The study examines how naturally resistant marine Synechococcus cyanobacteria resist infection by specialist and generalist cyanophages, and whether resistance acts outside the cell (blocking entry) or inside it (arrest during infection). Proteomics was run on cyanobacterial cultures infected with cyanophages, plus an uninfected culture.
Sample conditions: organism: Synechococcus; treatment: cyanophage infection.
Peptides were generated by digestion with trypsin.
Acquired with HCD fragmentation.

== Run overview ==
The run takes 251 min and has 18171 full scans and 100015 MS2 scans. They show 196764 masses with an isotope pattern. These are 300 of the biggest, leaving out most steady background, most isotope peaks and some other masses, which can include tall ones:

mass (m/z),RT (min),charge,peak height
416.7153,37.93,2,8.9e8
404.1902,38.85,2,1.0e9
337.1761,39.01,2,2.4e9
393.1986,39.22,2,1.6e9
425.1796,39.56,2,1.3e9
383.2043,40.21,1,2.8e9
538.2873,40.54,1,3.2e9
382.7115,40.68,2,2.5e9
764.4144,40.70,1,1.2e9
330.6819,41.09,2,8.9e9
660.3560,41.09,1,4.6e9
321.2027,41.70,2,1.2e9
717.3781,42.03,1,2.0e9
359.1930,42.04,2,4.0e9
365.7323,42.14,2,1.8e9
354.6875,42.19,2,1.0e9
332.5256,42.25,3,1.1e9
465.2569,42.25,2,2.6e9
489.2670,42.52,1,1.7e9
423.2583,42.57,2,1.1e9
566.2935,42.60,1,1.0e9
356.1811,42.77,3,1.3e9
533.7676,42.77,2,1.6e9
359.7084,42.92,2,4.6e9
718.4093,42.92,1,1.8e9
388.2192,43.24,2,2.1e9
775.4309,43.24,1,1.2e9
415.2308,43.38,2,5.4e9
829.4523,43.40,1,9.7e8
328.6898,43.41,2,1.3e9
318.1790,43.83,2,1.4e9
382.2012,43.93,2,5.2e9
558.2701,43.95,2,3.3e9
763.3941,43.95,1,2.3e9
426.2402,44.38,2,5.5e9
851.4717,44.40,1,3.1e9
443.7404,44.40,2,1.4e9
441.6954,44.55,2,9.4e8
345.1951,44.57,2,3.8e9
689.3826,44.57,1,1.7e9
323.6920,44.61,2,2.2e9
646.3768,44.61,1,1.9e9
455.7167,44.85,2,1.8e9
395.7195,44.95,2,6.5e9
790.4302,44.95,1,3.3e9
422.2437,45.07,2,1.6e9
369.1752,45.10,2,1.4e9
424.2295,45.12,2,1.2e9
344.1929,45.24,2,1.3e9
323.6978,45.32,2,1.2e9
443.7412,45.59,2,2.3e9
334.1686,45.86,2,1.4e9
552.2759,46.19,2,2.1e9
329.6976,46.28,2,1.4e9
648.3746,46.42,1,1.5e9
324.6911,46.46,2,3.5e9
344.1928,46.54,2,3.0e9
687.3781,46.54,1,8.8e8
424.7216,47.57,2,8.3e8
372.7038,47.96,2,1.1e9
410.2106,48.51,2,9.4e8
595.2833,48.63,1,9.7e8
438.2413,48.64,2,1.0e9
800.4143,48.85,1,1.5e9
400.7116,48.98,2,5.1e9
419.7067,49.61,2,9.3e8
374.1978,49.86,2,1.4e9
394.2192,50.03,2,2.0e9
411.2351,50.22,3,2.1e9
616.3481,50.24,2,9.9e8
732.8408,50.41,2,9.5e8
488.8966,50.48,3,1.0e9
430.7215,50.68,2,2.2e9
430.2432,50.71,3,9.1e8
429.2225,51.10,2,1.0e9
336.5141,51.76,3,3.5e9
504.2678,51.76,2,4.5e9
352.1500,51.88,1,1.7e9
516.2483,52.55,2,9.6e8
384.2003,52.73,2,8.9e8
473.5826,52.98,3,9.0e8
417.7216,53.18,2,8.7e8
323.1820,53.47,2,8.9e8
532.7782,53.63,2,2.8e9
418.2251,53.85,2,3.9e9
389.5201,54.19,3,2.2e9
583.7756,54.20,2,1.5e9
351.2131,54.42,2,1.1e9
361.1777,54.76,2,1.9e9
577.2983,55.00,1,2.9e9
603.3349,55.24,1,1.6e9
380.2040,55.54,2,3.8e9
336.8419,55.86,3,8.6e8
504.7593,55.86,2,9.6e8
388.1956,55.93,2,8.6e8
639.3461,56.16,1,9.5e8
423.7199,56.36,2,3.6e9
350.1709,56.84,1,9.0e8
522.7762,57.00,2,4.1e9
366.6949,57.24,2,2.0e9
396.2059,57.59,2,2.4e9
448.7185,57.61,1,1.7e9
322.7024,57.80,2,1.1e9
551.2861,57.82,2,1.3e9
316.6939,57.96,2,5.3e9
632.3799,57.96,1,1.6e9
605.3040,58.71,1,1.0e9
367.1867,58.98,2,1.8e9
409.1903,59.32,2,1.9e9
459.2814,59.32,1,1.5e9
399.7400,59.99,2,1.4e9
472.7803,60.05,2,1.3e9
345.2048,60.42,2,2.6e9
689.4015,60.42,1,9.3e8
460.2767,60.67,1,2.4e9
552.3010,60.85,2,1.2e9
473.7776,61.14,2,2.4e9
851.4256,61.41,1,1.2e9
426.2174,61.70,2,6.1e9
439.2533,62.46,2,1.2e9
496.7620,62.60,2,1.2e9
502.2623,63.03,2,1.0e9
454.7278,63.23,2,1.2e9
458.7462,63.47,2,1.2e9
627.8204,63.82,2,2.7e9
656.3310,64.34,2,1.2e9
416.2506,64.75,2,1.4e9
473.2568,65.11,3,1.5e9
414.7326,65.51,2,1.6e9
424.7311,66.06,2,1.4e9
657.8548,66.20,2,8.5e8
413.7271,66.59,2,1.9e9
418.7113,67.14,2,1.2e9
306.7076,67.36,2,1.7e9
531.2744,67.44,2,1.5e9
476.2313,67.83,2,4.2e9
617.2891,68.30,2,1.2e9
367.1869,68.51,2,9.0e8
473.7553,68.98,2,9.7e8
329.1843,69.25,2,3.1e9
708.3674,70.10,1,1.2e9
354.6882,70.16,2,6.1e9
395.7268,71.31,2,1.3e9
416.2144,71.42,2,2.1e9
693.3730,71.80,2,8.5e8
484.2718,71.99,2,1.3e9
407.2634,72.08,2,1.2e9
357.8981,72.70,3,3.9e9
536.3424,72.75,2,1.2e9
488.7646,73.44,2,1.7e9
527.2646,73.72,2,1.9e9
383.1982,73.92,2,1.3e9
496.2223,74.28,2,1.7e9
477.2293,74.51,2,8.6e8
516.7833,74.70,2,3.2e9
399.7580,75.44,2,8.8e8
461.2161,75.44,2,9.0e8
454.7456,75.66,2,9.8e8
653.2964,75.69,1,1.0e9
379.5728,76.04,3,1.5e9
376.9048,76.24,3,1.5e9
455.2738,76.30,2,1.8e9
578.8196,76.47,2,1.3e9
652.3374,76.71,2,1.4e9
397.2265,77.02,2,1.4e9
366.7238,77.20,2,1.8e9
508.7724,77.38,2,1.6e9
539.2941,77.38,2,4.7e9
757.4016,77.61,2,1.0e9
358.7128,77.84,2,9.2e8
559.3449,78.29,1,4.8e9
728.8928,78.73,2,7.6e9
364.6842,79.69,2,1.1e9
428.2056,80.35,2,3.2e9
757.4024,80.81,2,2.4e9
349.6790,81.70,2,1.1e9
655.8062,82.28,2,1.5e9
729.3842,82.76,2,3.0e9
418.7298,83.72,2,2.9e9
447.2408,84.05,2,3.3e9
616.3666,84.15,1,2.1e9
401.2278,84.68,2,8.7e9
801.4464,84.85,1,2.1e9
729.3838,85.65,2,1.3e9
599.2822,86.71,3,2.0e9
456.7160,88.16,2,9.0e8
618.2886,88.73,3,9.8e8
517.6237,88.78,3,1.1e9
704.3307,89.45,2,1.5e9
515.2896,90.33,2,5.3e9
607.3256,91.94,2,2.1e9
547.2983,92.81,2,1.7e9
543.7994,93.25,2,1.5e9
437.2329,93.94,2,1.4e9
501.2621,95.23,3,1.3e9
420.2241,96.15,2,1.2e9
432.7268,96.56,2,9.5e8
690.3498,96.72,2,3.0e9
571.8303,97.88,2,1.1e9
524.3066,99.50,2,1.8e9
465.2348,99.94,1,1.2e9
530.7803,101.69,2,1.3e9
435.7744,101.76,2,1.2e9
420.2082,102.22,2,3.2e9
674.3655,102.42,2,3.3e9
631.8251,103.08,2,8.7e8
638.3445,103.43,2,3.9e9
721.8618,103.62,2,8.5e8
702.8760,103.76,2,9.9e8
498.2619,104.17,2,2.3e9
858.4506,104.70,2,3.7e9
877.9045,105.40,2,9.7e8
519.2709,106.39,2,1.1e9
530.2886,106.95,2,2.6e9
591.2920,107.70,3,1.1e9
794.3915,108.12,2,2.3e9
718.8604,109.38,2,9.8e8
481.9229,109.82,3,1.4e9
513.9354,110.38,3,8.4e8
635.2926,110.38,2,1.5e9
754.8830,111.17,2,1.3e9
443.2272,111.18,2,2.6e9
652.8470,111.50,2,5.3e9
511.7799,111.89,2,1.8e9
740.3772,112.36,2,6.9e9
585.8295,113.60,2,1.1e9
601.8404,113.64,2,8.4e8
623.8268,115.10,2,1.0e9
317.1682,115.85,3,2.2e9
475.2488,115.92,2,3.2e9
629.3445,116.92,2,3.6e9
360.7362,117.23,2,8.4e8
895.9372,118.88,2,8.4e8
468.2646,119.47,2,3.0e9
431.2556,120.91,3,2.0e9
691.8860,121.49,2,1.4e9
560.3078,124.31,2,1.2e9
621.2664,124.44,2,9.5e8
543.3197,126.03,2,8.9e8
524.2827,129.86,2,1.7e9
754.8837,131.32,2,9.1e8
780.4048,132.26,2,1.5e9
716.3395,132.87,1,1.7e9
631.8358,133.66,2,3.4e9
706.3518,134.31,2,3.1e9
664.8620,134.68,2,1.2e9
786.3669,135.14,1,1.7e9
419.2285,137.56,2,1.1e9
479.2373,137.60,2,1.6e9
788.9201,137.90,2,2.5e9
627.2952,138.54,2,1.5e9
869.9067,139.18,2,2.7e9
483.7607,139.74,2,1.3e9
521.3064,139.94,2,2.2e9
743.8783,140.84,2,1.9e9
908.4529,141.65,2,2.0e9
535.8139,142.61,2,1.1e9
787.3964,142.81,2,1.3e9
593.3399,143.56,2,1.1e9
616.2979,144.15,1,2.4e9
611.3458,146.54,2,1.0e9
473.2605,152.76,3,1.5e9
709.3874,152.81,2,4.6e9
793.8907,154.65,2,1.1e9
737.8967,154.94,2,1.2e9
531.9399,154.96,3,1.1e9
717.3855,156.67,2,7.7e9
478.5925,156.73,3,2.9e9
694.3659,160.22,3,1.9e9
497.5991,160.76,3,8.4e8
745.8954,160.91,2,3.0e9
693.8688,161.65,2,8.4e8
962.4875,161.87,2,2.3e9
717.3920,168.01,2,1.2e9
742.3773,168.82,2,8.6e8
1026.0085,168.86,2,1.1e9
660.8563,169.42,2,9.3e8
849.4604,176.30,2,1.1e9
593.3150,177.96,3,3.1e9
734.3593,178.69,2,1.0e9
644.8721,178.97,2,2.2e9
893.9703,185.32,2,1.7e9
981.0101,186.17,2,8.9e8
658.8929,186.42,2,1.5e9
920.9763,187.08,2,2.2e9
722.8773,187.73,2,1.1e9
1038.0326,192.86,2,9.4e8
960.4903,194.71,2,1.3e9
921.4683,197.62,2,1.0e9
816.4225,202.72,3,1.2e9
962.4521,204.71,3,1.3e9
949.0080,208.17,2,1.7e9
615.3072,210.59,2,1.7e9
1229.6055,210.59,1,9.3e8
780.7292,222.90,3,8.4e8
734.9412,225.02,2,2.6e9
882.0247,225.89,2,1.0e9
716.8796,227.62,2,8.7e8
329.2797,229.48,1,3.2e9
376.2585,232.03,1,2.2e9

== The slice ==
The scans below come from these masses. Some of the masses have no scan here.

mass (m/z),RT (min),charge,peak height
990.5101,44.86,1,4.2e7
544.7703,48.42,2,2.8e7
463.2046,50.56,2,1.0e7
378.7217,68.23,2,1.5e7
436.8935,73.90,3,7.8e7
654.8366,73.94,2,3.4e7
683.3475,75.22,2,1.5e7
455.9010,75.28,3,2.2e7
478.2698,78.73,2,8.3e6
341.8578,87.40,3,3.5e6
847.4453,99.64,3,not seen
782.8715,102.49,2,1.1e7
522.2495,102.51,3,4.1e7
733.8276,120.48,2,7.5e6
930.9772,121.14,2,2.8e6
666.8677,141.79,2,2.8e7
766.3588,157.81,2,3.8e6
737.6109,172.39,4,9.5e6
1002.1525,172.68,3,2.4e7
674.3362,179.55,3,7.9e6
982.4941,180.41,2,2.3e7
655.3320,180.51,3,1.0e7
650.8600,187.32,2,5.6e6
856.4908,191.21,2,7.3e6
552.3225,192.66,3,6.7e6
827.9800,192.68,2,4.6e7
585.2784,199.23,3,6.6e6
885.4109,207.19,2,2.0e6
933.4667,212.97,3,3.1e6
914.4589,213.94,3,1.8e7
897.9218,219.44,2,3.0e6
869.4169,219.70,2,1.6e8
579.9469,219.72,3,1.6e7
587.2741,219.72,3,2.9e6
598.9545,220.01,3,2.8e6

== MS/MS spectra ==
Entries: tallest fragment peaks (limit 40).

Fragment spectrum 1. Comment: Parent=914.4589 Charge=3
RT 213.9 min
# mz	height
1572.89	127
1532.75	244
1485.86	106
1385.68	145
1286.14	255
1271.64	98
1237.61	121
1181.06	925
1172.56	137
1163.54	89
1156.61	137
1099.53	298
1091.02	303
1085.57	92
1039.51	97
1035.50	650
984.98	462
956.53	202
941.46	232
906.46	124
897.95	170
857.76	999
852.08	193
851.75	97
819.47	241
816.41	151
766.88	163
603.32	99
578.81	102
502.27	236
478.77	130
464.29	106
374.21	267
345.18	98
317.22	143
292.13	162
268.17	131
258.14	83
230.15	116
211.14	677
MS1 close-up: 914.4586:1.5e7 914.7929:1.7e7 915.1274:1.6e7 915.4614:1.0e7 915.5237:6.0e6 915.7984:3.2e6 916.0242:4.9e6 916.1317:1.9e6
Annotation: y3 +GLK 317.22 | y4 +F 464.29 | y8 819.47 | y9 +H 956.53 | y9²⁺ 478.77 | y10 +E 1085.57 | y11 +A 1156.61 | y11²⁺ 578.81 | y12 +D 1271.64 | y13 +N 1385.68 | y14 +F 1532.75 | y14²⁺ 766.88 | y15²⁺ +V 816.41 | y16²⁺ +Y 897.95 | y17²⁺ +S 941.46 | y18²⁺ +S 984.98 | y19²⁺ +T 1035.50 | y20²⁺ +Q 1099.53 | y21²⁺ +Y 1181.06 | y22²⁺ +I 1237.61 | y23²⁺ +P 1286.14 | y23³⁺ 857.76 | b3 +AVP 268.17 | y20-NH3²⁺ 1091.02 | y21-NH3²⁺ 1172.56 | int(PI) 211.14 | int(YQ) 292.13 | int(PIY) 374.21 | int(PIYQ) 502.27 | int(PIYQT) 603.32
Best candidate: AVPIYQTSSYVFNDAEHGANLFGLK (very high, 99%)

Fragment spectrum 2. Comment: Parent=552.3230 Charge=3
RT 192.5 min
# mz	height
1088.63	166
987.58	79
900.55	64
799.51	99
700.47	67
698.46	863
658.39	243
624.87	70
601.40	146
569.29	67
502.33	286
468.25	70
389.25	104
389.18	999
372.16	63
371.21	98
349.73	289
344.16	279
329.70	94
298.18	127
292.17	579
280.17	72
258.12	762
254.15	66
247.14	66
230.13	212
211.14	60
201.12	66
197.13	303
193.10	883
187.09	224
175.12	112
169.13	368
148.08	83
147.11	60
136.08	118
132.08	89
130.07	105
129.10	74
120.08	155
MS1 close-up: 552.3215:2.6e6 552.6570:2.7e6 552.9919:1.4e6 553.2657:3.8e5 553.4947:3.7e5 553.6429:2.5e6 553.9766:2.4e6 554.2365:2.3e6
Annotation: y1 +R 175.12 | y3 +TL 389.25 | y4 +I 502.33 | y5 +V 601.40 | y6 +P 698.46 | y6²⁺ 349.73 | y7 +T 799.51 | y8 +T 900.55 | y9 +S 987.58 | y10 +T 1088.63 | b2 +AW 258.12 | b3 +L 371.21 | a2 230.13 | int(PVT-H2O) 280.17 | int(PVT) 298.18
Best candidate: AWLPVTSTTPVITLR (very high, 99%)

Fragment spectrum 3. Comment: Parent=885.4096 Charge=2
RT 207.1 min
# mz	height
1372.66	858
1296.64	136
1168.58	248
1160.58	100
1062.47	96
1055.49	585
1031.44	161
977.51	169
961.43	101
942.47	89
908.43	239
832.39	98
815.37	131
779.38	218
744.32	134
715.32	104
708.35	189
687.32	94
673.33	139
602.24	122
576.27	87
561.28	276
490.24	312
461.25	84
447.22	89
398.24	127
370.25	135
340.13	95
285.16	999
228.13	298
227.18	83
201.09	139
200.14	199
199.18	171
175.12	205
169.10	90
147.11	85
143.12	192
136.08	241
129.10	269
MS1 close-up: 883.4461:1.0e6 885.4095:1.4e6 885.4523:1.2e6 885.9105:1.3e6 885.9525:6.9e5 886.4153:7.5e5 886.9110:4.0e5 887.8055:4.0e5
Annotation: y1 +R 175.12 | y3 +PW(+31.99) 490.24 | y4 +A 561.28 | y5 +F 708.35 | y6 +A 779.38 | y7 +E 908.43 | y8 +F 1055.49 | y9 +I 1168.58 | y10 +Q 1296.64 | b2 +AE 201.09 | b6 602.24 | b7 +I 715.32 | b10 +FEA 1062.47
Best candidate: AESDAQIFEAFAPW(+31.99)R (high, 90%)

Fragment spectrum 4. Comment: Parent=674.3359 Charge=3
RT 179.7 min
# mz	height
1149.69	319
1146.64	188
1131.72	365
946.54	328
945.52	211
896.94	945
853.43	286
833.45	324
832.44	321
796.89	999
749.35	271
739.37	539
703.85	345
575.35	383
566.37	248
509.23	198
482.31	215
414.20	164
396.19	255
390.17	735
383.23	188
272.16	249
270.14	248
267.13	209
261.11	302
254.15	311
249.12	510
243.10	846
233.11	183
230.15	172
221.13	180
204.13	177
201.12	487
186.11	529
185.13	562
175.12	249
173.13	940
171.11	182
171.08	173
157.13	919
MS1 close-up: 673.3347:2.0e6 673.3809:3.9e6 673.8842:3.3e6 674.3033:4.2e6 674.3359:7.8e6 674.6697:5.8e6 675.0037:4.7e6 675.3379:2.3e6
Annotation: y1 +R 175.12 | y6 749.35 | b1 +(+57.02)-L 171.11
Best candidate: (+57.02)-LYGTLTPDPGSIFENSPR (very low, 25%)

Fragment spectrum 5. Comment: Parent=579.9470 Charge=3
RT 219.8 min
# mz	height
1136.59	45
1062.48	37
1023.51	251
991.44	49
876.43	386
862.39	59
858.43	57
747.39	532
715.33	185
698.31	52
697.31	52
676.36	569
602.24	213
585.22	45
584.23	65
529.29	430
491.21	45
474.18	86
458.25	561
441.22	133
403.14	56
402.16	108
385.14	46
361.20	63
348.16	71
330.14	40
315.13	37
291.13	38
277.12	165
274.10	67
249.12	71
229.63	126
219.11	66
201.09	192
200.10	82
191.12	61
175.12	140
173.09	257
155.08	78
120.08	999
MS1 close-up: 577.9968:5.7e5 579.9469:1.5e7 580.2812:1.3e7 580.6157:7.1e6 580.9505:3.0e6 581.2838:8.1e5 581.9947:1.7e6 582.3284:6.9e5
Relative to scan 3, this peptide measures about 31.99 Da lighter. Recurring here: scan 3's b2, b6, b7, b10 and y1. Moved by the same mass: that scan's y3 to 458.25, y4 to 529.29, y5 to 676.36, y6 to 747.39, y7 to 876.43.
Annotation: y1 +R 175.12 | y2 +W 361.20 | y3 +P 458.25 | y3²⁺ 229.63 | y4 +A 529.29 | y5 +F 676.36 | y6 +A 747.39 | y7 +E 876.43 | y8 +F 1023.51 | y9 +I 1136.59 | b2 +AE 201.09 | b4 +SD 403.14 | b5 +A 474.18 | b6 +Q 602.24 | b7 +I 715.33 | b8 +F 862.39 | b9 +E 991.44 | b10 +A 1062.48 | y3-NH3 441.22 | y7-H2O 858.43 | b4-H2O 385.14 | b6-H2O 584.23 | b6-NH3 585.22 | b7-H2O 697.31 | a2 173.09 | int(AF-CO) 191.12 | int(AQ) 200.10 | int(AF) 219.11 | int(FE-CO) 249.12 | int(SDA) 274.10 | int(FE) 277.12 | int(DAQ) 315.13 | int(FEA-H2O) 330.14 | int(FEA) 348.16 | int(SDAQ) 402.16 | Imm-F 120.08
Best candidate: AESDAQIFEAFAPWR (very high, 99%)

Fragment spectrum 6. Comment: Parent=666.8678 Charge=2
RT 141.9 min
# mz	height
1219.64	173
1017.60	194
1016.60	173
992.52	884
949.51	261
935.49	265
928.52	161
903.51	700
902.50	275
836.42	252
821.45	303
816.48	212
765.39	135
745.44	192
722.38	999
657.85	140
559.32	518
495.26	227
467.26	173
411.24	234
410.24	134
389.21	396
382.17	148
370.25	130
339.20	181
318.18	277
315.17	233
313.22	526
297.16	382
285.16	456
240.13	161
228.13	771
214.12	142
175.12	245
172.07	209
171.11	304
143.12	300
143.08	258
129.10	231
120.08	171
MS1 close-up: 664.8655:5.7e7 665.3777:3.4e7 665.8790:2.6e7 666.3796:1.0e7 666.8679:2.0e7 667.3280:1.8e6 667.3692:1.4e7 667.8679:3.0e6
Annotation: y3 +GNK 318.18 | y4 +A 389.21 | y6 +GL 559.32 | y7 +Y 722.38 | y8 +V 821.45 | y9 +N 935.49 | y10 +G 992.52 | y13 +GGL 1219.64 | b2 +LG 171.11 | b3 +G 228.13 | y1-H2O 129.10 | b6-NH3 495.26 | a2 143.12 | int(GN) 172.07 | int(NV) 214.12 | int(LGN) 285.16
Best candidate: LGGLGNVYGLAGNK (very high, 99%)

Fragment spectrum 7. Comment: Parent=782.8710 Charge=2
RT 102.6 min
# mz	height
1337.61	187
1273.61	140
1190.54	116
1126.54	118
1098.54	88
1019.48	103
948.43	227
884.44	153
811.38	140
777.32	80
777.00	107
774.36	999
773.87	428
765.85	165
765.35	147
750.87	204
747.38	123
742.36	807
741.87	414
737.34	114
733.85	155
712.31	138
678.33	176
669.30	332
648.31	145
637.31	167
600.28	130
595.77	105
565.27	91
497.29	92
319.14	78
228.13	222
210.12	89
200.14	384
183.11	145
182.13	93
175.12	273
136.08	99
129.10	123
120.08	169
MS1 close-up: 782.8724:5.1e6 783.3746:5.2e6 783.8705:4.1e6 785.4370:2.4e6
Annotation: y1 +R 175.12 | y4 +NFE 565.27 | y5 +M(+15.99) 712.31 | y6 +V 811.38 | y7 +H 948.43 | y8 +A 1019.48 | y10 +GN 1190.54 | y10²⁺ 595.77 | y11 +F 1337.61 | y11²⁺ 669.30 | b2 +QV 228.13 | y5-CH4SO 648.31 | y6-CH4SO 747.38 | y7-CH4SO 884.44 | y10-CH4SO 1126.54 | y11-CH4SO 1273.61 | y11-CH4SO²⁺ 637.31 | b2-H2O 210.12 | b6-NH3 600.28 | b7-NH3 737.34 | a2 200.14 | p-CH4SO²⁺ 750.87 | p-H2O²⁺ 773.87 | p-NH3²⁺ 774.36 | int(FGN) 319.14 | Imm-F 120.08
Best candidate: QVFGNAHVM(+15.99)NFER (very high, 99%)

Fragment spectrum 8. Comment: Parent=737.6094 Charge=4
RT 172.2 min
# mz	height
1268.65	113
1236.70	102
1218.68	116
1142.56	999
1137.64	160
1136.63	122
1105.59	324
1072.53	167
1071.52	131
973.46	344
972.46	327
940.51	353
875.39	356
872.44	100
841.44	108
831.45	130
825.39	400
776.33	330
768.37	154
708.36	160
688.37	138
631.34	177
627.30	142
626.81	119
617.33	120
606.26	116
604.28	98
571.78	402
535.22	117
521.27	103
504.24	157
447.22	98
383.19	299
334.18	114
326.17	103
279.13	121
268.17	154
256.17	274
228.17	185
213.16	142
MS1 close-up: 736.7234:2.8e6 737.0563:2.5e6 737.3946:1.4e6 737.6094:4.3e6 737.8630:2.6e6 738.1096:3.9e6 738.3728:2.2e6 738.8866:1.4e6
Annotation: y4 604.28 | y6 +GD 776.33 | y7 +V 875.39 | y10 +PAV 1142.56 | y10²⁺ 571.78 | b3 +GIY 334.18 | y11-H2O²⁺ 626.81 | y11-NH3²⁺ 627.30 | int(VVG) 256.17 | int(PAV) 268.17 | int(DPL) 326.17 | int(PAVD) 383.19
Best candidate: GIYPAVDPLDSTSTM(+15.99)LQPAVVGDEHYR (low, 60%)

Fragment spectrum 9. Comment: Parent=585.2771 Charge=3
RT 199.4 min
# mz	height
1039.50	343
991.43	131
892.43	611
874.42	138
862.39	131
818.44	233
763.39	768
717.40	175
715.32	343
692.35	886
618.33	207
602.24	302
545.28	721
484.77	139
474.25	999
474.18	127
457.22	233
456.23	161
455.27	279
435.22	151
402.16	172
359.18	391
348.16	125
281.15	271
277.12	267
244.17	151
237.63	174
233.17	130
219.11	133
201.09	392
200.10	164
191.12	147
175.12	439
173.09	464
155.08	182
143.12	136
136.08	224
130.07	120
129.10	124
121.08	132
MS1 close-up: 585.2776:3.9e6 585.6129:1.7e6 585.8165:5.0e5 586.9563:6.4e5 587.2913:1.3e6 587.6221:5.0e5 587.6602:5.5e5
Compared with scan 5, this peptide measures about 15.99 Da heavier. Shared peaks include scan 5's b2, b5, b6, b7, b8, b9 and y1. Moved by the same mass, divided by the ion's charge: that scan's y3 to 474.25, y3²⁺ to 237.63, y4 to 545.28, y5 to 692.35, y6 to 763.39.
Annotation: y1 +R 175.12 | y3 +PW(+15.99) 474.25 | y3²⁺ 237.63 | y4 +A 545.28 | y5 +F 692.35 | y6 +A 763.39 | y7 +E 892.43 | y8 +F 1039.50 | b2 +AE 201.09 | b5 +SDA 474.18 | b6 +Q 602.24 | b7 +I 715.32 | b8 +F 862.39 | b9 +E 991.43 | y2-H2O 359.18 | y3-H2O 456.23 | y3-NH3 457.22 | y7-H2O 874.42 | a2 173.09 | int(AF-CO) 191.12 | int(AQ) 200.10 | int(AF) 219.11 | int(FE) 277.12 | int(FEA) 348.16 | int(SDAQ) 402.16
Best candidate: AESDAQIFEAFAPW(+15.99)R (low, 60%); alternatively AESDAQIFEAFAP(+15.99)WR (very low, 15%)
The doubt is over which residue is modified.

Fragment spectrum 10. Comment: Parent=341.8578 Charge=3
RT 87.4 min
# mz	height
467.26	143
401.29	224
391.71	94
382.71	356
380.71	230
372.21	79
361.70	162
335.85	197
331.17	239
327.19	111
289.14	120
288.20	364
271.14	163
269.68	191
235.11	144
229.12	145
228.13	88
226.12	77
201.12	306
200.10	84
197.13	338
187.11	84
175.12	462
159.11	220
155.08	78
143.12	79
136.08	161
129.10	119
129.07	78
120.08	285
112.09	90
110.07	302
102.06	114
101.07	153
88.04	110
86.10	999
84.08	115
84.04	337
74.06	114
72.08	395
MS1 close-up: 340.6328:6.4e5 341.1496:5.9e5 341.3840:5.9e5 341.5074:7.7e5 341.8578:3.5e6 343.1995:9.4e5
Annotation: y1 +R 175.12 | y2 +L 288.20 | y3 +L 401.29 | y4²⁺ +H 269.68 | y5²⁺ +D 327.19 | y6²⁺ +E 391.71 | y6-H2O²⁺ 382.71 | a1 101.07 | p-H2O³⁺ 335.85 | Imm-E-H2O 84.04 | Imm-L/I 86.10 | Imm-D 88.04 | Imm-E 102.06 | Imm-H 110.07 | Imm-R-NH3 112.09
Best candidate: QLEDHLLR (very high, 99%)

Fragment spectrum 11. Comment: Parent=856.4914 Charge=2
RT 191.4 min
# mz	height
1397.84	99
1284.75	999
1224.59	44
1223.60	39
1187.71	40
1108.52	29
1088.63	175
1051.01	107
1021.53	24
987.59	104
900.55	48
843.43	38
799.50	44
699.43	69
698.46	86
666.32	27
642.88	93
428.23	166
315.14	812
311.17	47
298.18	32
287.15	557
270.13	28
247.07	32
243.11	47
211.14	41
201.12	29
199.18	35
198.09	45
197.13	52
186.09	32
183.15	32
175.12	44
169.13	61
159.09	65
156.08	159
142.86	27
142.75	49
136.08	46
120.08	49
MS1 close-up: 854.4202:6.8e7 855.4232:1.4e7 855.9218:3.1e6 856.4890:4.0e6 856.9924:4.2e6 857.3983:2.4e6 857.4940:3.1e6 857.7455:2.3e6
Relative to scan 2, this peptide measures about 57.02 Da heavier. Shared peaks include that scan's y1, y6, y7, y8, y9 and y10. Shifted by that mass: scan 2's b2 to 315.14, b3 to 428.23.
Annotation: y1 +R 175.12 | y6 698.46 | y7 +T 799.50 | y8 +T 900.55 | y9 +S 987.59 | y10 +T 1088.63 | y11 +V 1187.71 | y12 +P 1284.75 | y12²⁺ 642.88 | y13 +L 1397.84 | y13²⁺ 699.43 | b2 +(+57.02)-AW 315.14 | b3 +L 428.23 | a2 287.15 | int(PV-CO) 169.13 | int(LP-CO) 183.15 | int(PV) 197.13 | int(VT) 201.12 | int(LP) 211.14 | int(PVT) 298.18 | Imm-W 159.09
Best candidate: (+57.02)-AWLPVTSTTPVITLR (moderate, 70%)

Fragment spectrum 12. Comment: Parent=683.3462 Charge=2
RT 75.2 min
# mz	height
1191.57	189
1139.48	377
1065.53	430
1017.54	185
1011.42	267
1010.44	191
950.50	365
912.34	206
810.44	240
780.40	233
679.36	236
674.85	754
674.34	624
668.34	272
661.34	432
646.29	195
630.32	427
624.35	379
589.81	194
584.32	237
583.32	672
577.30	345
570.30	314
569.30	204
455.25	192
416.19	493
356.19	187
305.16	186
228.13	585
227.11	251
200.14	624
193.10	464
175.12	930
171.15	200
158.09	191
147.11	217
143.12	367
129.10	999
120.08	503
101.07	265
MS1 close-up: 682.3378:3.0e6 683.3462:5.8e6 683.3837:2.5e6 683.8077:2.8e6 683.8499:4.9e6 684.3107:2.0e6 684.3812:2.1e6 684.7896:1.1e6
Annotation: y1 +R 175.12 | y6 679.36 | y7 +T 780.40 | y9 +GL 950.50 | y10 +D 1065.53 | b3 +(+57.02)-SRD 416.19 | b11 1191.57 | y1-NH3 158.09 | y2-NH3 305.16 | y6-H2O 661.34 | p-H2O²⁺ 674.34 | Imm-Q 101.07 | Imm-F 120.08 | p-H2O²⁺ 13C 674.85
Best candidate: (+57.02)-SRDGLTGQATFR (low, 40%)

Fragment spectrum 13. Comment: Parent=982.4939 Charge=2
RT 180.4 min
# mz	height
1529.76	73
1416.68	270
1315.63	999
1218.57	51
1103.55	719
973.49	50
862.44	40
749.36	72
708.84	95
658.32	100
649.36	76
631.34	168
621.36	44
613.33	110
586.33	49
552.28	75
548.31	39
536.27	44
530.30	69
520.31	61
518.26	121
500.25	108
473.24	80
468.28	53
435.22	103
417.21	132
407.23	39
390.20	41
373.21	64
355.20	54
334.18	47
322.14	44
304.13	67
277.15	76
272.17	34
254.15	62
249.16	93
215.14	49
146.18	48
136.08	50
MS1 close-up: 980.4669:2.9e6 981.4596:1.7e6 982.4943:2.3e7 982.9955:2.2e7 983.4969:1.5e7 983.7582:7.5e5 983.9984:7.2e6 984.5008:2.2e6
Annotation: y4 473.24 | y6 +FE 749.36 | y7 +I 862.44 | y10 +PGS 1103.55 | y10²⁺ 552.28 | y11 +D 1218.57 | y12 +P 1315.63 | y12²⁺ 658.32 | y13 +T 1416.68 | y13²⁺ 708.84 | y14 +L 1529.76 | b2 +LY 277.15 | b3 +G 334.18 | b4 +T 435.22 | b5 +L 548.31 | b6 +T 649.36 | b4-H2O 417.21 | b5-H2O 530.30 | b6-H2O 631.34 | a2 249.16 | a4 407.23 | a5 520.31 | a6 621.36 | p-H2O²⁺ 973.49 | int(TL) 215.14 | int(YGT-H2O) 304.13 | int(YGT) 322.14 | int(PGSI) 355.20 | int(GTLT) 373.21 | int(IFE) 390.20 | Imm-Y 136.08
Best candidate: LYGTLTPDPGSIFENSPR (very high, 99%)

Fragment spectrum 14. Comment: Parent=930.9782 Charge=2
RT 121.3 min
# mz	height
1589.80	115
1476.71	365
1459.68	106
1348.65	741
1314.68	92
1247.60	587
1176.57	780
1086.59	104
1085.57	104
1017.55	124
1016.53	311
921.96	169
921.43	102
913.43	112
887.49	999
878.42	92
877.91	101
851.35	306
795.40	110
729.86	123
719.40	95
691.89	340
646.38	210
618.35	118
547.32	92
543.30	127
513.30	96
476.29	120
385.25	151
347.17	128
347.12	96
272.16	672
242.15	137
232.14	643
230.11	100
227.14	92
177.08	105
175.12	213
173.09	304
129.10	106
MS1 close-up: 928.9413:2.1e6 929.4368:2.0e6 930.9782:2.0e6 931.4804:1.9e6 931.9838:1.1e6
Annotation: y1 +R 175.12 | y4 +STI 476.29 | y5 +A 547.32 | y6 +A 618.35 | y7 +T 719.40 | y9 +PA 887.49 | y10 +E 1016.53 | y11 +C(+57.02) 1176.57 | y12 +A 1247.60 | y13 +T 1348.65 | y14 +Q 1476.71 | y15 +L 1589.80 | y15²⁺ 795.40 | b2 +TA 173.09 | b3 +V 272.16 | b4 +L 385.25 | b5 +Q 513.30 | y14-NH3 1459.68 | int(QT) 230.11 | int(LQ) 242.15
Best candidate: TAVLQTAC(+57.02)EPATAASTIR (very high, 99%)

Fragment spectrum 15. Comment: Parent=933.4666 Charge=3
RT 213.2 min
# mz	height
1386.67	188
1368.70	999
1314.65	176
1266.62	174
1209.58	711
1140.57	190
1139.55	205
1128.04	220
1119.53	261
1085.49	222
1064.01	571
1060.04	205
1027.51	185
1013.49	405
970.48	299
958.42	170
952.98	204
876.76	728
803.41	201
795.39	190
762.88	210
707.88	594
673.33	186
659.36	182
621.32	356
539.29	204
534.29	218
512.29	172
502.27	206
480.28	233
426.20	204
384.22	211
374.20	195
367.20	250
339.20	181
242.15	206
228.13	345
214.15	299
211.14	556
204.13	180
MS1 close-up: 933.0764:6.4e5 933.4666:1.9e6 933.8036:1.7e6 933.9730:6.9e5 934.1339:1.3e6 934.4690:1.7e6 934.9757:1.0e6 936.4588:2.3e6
Annotation: no assignments
Best candidate: no confident match

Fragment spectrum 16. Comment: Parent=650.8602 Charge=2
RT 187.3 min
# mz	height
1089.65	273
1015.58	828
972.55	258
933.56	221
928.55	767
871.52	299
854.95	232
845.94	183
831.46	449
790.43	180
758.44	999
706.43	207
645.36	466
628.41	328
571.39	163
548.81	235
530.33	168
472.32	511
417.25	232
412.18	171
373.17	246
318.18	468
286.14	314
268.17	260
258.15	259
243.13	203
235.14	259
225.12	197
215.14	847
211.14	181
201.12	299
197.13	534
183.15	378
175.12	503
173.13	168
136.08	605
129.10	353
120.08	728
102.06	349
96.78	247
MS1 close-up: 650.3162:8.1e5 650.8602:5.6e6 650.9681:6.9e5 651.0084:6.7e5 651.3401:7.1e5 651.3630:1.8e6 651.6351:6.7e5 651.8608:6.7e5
Annotation: y3 +GNK 318.18 | y4 +V 417.25 | y5 +L 530.33 | y6 +D 645.36 | y7 +I 758.44 | y8 +I 871.52 | y9 +G 928.55 | y10 +S 1015.58 | b3 +GDL 286.14 | b4 +S 373.17 | y1-H2O 129.10 | b5-H2O 412.18 | a3 258.15
Best candidate: GDLSGIIDLVGNK (very high, 99%)

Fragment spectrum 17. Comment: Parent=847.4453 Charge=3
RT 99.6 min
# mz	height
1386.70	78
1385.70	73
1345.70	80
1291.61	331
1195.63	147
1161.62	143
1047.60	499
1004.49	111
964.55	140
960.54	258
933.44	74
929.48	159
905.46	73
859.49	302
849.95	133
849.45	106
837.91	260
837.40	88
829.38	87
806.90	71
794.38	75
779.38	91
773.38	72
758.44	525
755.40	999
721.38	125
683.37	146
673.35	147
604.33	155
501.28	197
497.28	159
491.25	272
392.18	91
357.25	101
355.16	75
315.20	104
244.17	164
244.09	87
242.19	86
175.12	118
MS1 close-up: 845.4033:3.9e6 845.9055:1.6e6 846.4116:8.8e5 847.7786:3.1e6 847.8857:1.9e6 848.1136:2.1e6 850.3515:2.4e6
Annotation: y7 758.44 | y8 +T 859.49 | y9 +T 960.54 | y11 +NS 1161.62 | y13 +PS 1345.70 | y13²⁺ 673.35 | y19²⁺ 929.48 | b2 +LK 242.19 | b6 683.37 | b9 +PLA 964.55 | b12 +SSG 1195.63 | y14-NH3 1385.70 | int(PEQ) 355.16 | y14-NH3 13C 1386.70
Best candidate: LKSPEQPLASSGPSNSTTPNTTVVK (high, 90%)

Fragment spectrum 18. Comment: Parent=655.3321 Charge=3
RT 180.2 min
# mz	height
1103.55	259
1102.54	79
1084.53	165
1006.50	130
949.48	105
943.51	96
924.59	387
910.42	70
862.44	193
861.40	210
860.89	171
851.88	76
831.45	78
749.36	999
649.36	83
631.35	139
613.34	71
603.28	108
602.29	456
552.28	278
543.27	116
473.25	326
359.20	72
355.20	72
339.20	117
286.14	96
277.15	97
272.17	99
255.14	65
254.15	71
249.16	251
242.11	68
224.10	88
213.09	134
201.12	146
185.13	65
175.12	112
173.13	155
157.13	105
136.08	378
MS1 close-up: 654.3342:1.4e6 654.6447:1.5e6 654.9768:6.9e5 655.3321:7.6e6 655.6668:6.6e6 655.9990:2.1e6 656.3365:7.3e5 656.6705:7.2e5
Same neutral mass as scan 13, in a different charge state and at about the same time. Recurring here: scan 13's b2, b6, y4, y6, y7, y10 and y10²⁺.
Annotation: y1 +R 175.12 | y2 +P 272.17 | y3 +S 359.20 | y4 +N 473.25 | y5 +E 602.29 | y6 +F 749.36 | y7 +I 862.44 | y8 +S 949.48 | y9 +G 1006.50 | y10 +P 1103.55 | y10²⁺ 552.28 | b2 +LY 277.15 | b6 649.36 | b11 1102.54 | y10-H2O²⁺ 543.27 | b6-H2O 631.35 | b11-H2O 1084.53 | a2 249.16 | int(SI-CO) 173.13 | int(SI) 201.12 | int(PD) 213.09 | int(PGS-H2O) 224.10 | int(PGS) 242.11 | int(PGSI) 355.20 | Imm-Y 136.08
Best candidate: LYGTLTPDPGSIFENSPR (very high, 99%)

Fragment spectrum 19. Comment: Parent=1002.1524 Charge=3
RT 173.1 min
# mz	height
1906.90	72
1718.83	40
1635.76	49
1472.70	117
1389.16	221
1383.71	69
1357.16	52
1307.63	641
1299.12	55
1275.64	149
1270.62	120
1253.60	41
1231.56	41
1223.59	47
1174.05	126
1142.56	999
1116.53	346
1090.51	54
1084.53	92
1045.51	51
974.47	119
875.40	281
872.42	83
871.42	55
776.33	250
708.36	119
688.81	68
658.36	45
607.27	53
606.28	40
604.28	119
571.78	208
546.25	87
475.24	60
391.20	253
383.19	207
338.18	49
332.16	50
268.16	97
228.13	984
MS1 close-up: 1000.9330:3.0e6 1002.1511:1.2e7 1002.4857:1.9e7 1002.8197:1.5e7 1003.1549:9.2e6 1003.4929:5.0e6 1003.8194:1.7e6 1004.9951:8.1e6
Annotation: y2 +YR 338.18 | y3 +H 475.24 | y4 +E 604.28 | y6 +GD 776.33 | y7 +V 875.40 | y8 +V 974.47 | y9 +A 1045.51 | y10 +P 1142.56 | y10²⁺ 571.78 | y11 +Q 1270.62 | y12 +L 1383.71 | y15 +STM(+15.99) 1718.83 | y17 +ST 1906.90 | y20²⁺ +PLD 1116.53 | y21²⁺ +D 1174.05 | y22²⁺ +V 1223.59 | y24²⁺ +PA 1307.63 | y25²⁺ +Y 1389.16 | b2 +(+57.02)-GI 228.13 | b3 +Y 391.20 | b6 +PAV 658.36 | y11-NH3 1253.60 | y20-CH4SO²⁺ 1084.53 | y24-CH4SO²⁺ 1275.64 | y24-NH3²⁺ 1299.12 | y25-CH4SO²⁺ 1357.16 | int(PAV) 268.16 | int(YPA) 332.16 | int(PAVD) 383.19
Best candidate: (+57.02)-GIYPAVDPLDSTSTM(+15.99)LQPAVVGDEHYR (moderate, 70%)

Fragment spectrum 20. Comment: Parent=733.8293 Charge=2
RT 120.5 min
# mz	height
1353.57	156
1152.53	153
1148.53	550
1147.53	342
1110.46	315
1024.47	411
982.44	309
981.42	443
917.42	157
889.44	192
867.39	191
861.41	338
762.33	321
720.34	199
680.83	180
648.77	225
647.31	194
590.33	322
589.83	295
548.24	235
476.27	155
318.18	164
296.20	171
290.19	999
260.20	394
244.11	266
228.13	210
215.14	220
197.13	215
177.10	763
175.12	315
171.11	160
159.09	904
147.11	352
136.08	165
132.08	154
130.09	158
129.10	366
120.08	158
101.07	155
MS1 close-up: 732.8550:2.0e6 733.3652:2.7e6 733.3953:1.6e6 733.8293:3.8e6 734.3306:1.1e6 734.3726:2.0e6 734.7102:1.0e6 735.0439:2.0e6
Annotation: y1 +K 147.11 | y2 +L 260.20 | y4 +TD 476.27 | y6 +DE 720.34 | y8 +NM(+15.99) 981.42 | y9 +E 1110.46 | y10²⁺ +W 648.77 | y11 +G 1353.57 | b2 +IG 171.11 | y1-H2O 129.10 | y1-NH3 130.09 | y8-CH4SO 917.42 | Imm-W 159.09
Best candidate: IGWENM(+15.99)DETDLK (very high, 99%)

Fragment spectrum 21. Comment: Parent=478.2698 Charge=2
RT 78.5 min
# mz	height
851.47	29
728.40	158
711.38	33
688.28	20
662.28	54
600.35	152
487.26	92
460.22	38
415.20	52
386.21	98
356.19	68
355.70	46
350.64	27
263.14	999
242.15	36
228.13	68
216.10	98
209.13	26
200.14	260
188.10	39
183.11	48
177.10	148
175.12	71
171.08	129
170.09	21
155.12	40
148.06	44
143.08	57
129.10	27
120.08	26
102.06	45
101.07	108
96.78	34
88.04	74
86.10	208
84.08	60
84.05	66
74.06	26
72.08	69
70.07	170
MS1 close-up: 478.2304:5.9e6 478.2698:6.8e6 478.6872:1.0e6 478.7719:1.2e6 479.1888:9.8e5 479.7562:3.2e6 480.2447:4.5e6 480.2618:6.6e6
Annotation: y1 +R 175.12 | y3 +PN 386.21 | y4 +T 487.26 | y5 +L 600.35 | y6 +Q 728.40 | b2 +NL 228.13 | b3 +Q 356.19 | y6-NH3 711.38 | y6-H2O²⁺ 355.70 | a2 200.14 | Imm-P 70.07 | Imm-T 74.06 | Imm-Q-NH3 84.05 | Imm-L/I 86.10 | Imm-Q 101.07
Best candidate: NLQLTPNR (very high, 98%)

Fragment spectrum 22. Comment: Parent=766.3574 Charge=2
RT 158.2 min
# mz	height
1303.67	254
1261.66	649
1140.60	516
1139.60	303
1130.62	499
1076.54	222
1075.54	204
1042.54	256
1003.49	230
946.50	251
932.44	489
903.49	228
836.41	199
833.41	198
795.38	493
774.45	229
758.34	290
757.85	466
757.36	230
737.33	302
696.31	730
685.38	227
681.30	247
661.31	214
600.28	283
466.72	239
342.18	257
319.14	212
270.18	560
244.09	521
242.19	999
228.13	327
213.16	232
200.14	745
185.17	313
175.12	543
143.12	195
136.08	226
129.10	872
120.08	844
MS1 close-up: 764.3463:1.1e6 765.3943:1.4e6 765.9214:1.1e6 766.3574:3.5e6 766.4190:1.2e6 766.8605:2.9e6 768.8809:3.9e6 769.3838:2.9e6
Annotation: y1 +R 175.12 | y5 696.31 | y6 +V 795.38 | y7 +H 932.44 | y7²⁺ 466.72 | y8 +A 1003.49 | y11²⁺ +FGN 661.31 | b6 600.28 | b7 +H 737.33 | b8 +V 836.41 | p-NH3²⁺ 757.85 | int(FGN) 319.14 | Imm-F 120.08
Best candidate: (-17.03)-QVFGNAHVMNFER (very high, 99%)

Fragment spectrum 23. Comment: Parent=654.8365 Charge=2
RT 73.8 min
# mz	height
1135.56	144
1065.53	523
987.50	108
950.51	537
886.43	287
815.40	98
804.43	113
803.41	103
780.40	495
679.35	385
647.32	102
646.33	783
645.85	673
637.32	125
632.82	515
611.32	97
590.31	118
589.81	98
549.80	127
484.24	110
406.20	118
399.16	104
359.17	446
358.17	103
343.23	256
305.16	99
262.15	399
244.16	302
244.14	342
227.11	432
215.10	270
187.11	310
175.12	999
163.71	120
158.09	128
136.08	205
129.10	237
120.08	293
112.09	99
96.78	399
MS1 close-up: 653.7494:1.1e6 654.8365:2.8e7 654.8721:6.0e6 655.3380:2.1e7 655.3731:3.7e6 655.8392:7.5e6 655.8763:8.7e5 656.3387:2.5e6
Annotation: y1 +R 175.12 | y6 679.35 | y7 +T 780.40 | y9 +GL 950.51 | y10 +D 1065.53 | y11²⁺ +R 611.32 | b2 +SR 244.14 | b3 +D 359.17 | b8 815.40 | b9 +A 886.43 | b10 +T 987.50 | y1-NH3 158.09 | y2-NH3 305.16 | y3-NH3 406.20 | b2-NH3 227.11 | b4-NH3 399.16 | p-NH3²⁺ 646.33 | int(TGQA) 358.17 | Imm-R-NH3 112.09 | Imm-F 120.08
Best candidate: SRDGLTGQATFR (very high, 99%)

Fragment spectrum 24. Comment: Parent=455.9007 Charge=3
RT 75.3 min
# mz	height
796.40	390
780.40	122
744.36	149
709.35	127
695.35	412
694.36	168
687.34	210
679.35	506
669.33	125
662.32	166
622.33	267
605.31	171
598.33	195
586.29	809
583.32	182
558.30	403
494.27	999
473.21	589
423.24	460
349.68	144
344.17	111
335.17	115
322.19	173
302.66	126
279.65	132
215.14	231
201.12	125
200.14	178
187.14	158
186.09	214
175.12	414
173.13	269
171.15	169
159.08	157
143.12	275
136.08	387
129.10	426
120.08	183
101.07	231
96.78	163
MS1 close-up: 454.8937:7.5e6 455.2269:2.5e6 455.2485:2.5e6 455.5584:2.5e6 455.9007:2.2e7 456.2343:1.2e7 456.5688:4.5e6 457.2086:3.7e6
Against scan 23, the neutral mass is about 57.02 Da heavier. The peaks in common include that scan's y1, y6 and y7.
Annotation: y1 +R 175.12 | y2 +F 322.19 | y3 +T 423.24 | y4 +A 494.27 | y5 +Q 622.33 | y6 +G 679.35 | y7 +T 780.40 | b4 473.21 | b5 +L 586.29 | b6 +T 687.34 | b6²⁺ 344.17 | b7 +G 744.36 | y5-NH3 605.31 | y5-H2O²⁺ 302.66 | y6-NH3 662.32 | b6-H2O 669.33 | b6-H2O²⁺ 335.17 | a5 558.30 | int(TG) 159.08 | int(GQ) 186.09 | int(LT-CO) 187.14 | int(LT) 215.14 | Imm-Q 101.07 | Imm-F 120.08
Best candidate: (+57.02)-SRDGLTGQATFR (low, 60%); alternatively SRD(+57.02)GLTGQATFR (very low, 5%)
The doubt is over which residue is modified.

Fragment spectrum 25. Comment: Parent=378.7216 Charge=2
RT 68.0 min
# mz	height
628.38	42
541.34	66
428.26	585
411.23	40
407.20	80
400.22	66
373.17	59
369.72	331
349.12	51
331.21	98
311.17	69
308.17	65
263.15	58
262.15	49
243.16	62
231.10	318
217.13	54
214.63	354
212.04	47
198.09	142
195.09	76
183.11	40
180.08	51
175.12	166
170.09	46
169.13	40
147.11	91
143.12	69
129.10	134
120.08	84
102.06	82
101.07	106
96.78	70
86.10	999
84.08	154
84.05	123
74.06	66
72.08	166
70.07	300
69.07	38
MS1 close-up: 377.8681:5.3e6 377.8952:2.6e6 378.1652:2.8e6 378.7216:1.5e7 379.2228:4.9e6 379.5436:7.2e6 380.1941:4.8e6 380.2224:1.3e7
Annotation: y1 +R 175.12 | y3 +GV 331.21 | y4 +P 428.26 | y4²⁺ 214.63 | y5 +I 541.34 | y6 +S 628.38 | y4-NH3 411.23 | b2-H2O 198.09 | b3-H2O 311.17 | a1 101.07 | p-H2O²⁺ 369.72 | Imm-P 70.07 | Imm-V 72.08 | Imm-Q-NH3 84.05 | Imm-L/I 86.10
Best candidate: QSIPGVR (very high, 99%)

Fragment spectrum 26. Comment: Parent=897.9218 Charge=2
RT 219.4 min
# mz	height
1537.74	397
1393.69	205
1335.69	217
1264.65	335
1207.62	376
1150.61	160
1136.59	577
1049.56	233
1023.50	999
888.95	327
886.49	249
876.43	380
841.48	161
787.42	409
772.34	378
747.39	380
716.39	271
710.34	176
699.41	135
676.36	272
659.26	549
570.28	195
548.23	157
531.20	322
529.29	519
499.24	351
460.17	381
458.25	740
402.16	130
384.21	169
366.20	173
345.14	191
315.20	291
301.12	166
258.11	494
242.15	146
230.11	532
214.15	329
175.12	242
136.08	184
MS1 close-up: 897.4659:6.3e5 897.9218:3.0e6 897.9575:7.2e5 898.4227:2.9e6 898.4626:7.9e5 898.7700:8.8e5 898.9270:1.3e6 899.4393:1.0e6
Relative to scan 5, the neutral mass is about 57.01 Da heavier. Shared peaks include scan 5's y1, y3, y4, y5, y6, y7, y8 and y9. Shifted by that mass: scan 5's b5 to 531.20, b6 to 659.26, b7 to 772.34.
Annotation: y1 +R 175.12 | y3 +PW 458.25 | y4 +A 529.29 | y5 +F 676.36 | y6 +A 747.39 | y7 +E 876.43 | y8 +F 1023.50 | y9 +I 1136.59 | y10 +Q 1264.65 | y11 +A 1335.69 | y13 +SD 1537.74 | b2 +(+57.02)-AE 258.11 | b3 +S 345.14 | b4 +D 460.17 | b5 +A 531.20 | b6 +Q 659.26 | b7 +I 772.34 | a2 230.11 | int(QI-CO) 214.15 | int(QI) 242.15 | int(SDAQ) 402.16
Best candidate: (+57.02)-AESDAQIFEAFAPWR (low, 55%); alternatively AE(+57.02)SDAQIFEAFAPWR (very low, 15%)
The doubt is over which residue is modified.

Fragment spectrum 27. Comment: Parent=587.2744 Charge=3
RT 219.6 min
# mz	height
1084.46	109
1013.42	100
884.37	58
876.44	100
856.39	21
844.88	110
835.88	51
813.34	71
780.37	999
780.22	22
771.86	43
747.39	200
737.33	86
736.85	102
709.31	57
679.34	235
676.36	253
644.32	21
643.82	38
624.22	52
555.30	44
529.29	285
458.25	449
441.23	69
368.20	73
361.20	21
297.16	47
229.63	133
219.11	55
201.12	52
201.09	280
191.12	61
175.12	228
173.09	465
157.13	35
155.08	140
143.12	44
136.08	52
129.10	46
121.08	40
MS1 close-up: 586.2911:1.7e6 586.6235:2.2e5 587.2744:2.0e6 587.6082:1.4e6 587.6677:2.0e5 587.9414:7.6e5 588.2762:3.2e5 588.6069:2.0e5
Annotation: no assignments
Best candidate: not identified

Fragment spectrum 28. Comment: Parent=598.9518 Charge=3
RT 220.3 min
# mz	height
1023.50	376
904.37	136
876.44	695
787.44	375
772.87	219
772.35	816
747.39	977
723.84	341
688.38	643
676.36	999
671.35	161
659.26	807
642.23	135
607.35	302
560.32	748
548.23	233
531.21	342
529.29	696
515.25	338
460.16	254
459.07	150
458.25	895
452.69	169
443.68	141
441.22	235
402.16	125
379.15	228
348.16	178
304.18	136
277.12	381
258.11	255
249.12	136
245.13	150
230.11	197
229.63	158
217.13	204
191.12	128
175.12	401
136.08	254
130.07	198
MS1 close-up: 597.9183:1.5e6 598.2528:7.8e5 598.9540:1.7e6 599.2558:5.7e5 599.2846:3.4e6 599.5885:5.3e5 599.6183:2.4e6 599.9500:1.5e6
Compared with scan 5, this peptide measures about 57.01 Da heavier. The peaks in common include scan 5's y1, y3, y3²⁺, y4, y5, y6, y7 and y8. Shifted by that mass: scan 5's b2 to 258.11, b5 to 531.21, b6 to 659.26, b7 to 772.35.
Annotation: y1 +R 175.12 | y3 +PW 458.25 | y3²⁺ 229.63 | y4 +A 529.29 | y5 +F 676.36 | y6 +A 747.39 | y7 +E 876.44 | y8 +F 1023.50 | b2 +(+57.02)-AE 258.11 | b5 +SDA 531.21 | b6 +Q 659.26 | b7 +I 772.35 | y3-NH3 441.22 | b6-NH3 642.23 | a2 230.11 | int(FE-CO) 249.12 | int(FE) 277.12 | int(FEA) 348.16 | int(SDAQ) 402.16
Best candidate: (+57.02)-AESDAQIFEAFAPWR (low, 55%); alternatively AE(+57.02)SDAQIFEAFAPWR (very low, 15%)
The doubt is over which residue is modified.

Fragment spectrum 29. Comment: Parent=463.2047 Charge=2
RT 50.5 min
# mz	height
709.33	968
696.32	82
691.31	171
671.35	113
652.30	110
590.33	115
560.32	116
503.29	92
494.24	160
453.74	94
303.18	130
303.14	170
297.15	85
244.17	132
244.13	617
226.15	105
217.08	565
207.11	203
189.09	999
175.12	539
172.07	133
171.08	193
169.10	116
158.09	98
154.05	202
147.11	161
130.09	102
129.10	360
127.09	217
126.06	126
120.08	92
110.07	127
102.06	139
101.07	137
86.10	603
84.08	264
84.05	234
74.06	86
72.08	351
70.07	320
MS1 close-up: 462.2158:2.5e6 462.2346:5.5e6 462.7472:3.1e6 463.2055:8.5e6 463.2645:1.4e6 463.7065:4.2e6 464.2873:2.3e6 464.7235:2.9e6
Annotation: y1 +R 175.12 | y4 +GFD 494.24 | y6 +GT 652.30 | y7 +G 709.33 | b2 +SE 217.08 | y1-NH3 158.09 | y7-H2O 691.31 | a2 189.09 | Imm-T 74.06 | Imm-E-H2O 84.05 | Imm-E 102.06 | Imm-F 120.08
Best candidate: SEGGTGFDR (very high, 99%)

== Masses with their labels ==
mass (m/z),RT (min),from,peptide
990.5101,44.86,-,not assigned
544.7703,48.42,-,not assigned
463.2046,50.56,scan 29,SEGGTGFDR
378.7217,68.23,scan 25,QSIPGVR
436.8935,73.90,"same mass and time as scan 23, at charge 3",SRDGLTGQATFR
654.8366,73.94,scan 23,SRDGLTGQATFR
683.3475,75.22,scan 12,(+57.02)-SRDGLTGQATFR (only a guess)
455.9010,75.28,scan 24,(+57.02)-SRDGLTGQATFR (uncertain)
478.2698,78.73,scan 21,NLQLTPNR
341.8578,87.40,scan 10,QLEDHLLR
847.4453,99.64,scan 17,LKSPEQPLASSGPSNSTTPNTTVVK
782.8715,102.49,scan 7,QVFGNAHVM(+15.99)NFER
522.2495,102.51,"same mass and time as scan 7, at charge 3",QVFGNAHVM(+15.99)NFER
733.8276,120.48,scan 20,IGWENM(+15.99)DETDLK
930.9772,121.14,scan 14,TAVLQTAC(+57.02)EPATAASTIR
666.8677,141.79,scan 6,LGGLGNVYGLAGNK
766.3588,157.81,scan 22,(-17.03)-QVFGNAHVMNFER
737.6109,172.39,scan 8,GIYPAVDPLDSTSTM(+15.99)LQPAVVGDEHYR (uncertain)
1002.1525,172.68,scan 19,(+57.02)-GIYPAVDPLDSTSTM(+15.99)LQPAVVGDEHYR (uncertain)
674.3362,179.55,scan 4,(+57.02)-LYGTLTPDPGSIFENSPR (only a guess)
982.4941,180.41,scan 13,LYGTLTPDPGSIFENSPR
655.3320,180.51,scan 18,LYGTLTPDPGSIFENSPR
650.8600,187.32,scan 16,GDLSGIIDLVGNK
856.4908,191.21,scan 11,(+57.02)-AWLPVTSTTPVITLR (uncertain)
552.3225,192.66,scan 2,AWLPVTSTTPVITLR
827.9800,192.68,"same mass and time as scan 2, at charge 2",AWLPVTSTTPVITLR
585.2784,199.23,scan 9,AESDAQIFEAFAPW(+15.99)R (uncertain)
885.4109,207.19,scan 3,AESDAQIFEAFAPW(+31.99)R
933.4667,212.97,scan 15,not assigned
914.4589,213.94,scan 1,AVPIYQTSSYVFNDAEHGANLFGLK
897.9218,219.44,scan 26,(+57.02)-AESDAQIFEAFAPWR (uncertain)
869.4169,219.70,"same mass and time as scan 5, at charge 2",AESDAQIFEAFAPWR
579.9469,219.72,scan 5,AESDAQIFEAFAPWR
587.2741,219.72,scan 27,not assigned
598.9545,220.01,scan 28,(+57.02)-AESDAQIFEAFAPWR (uncertain)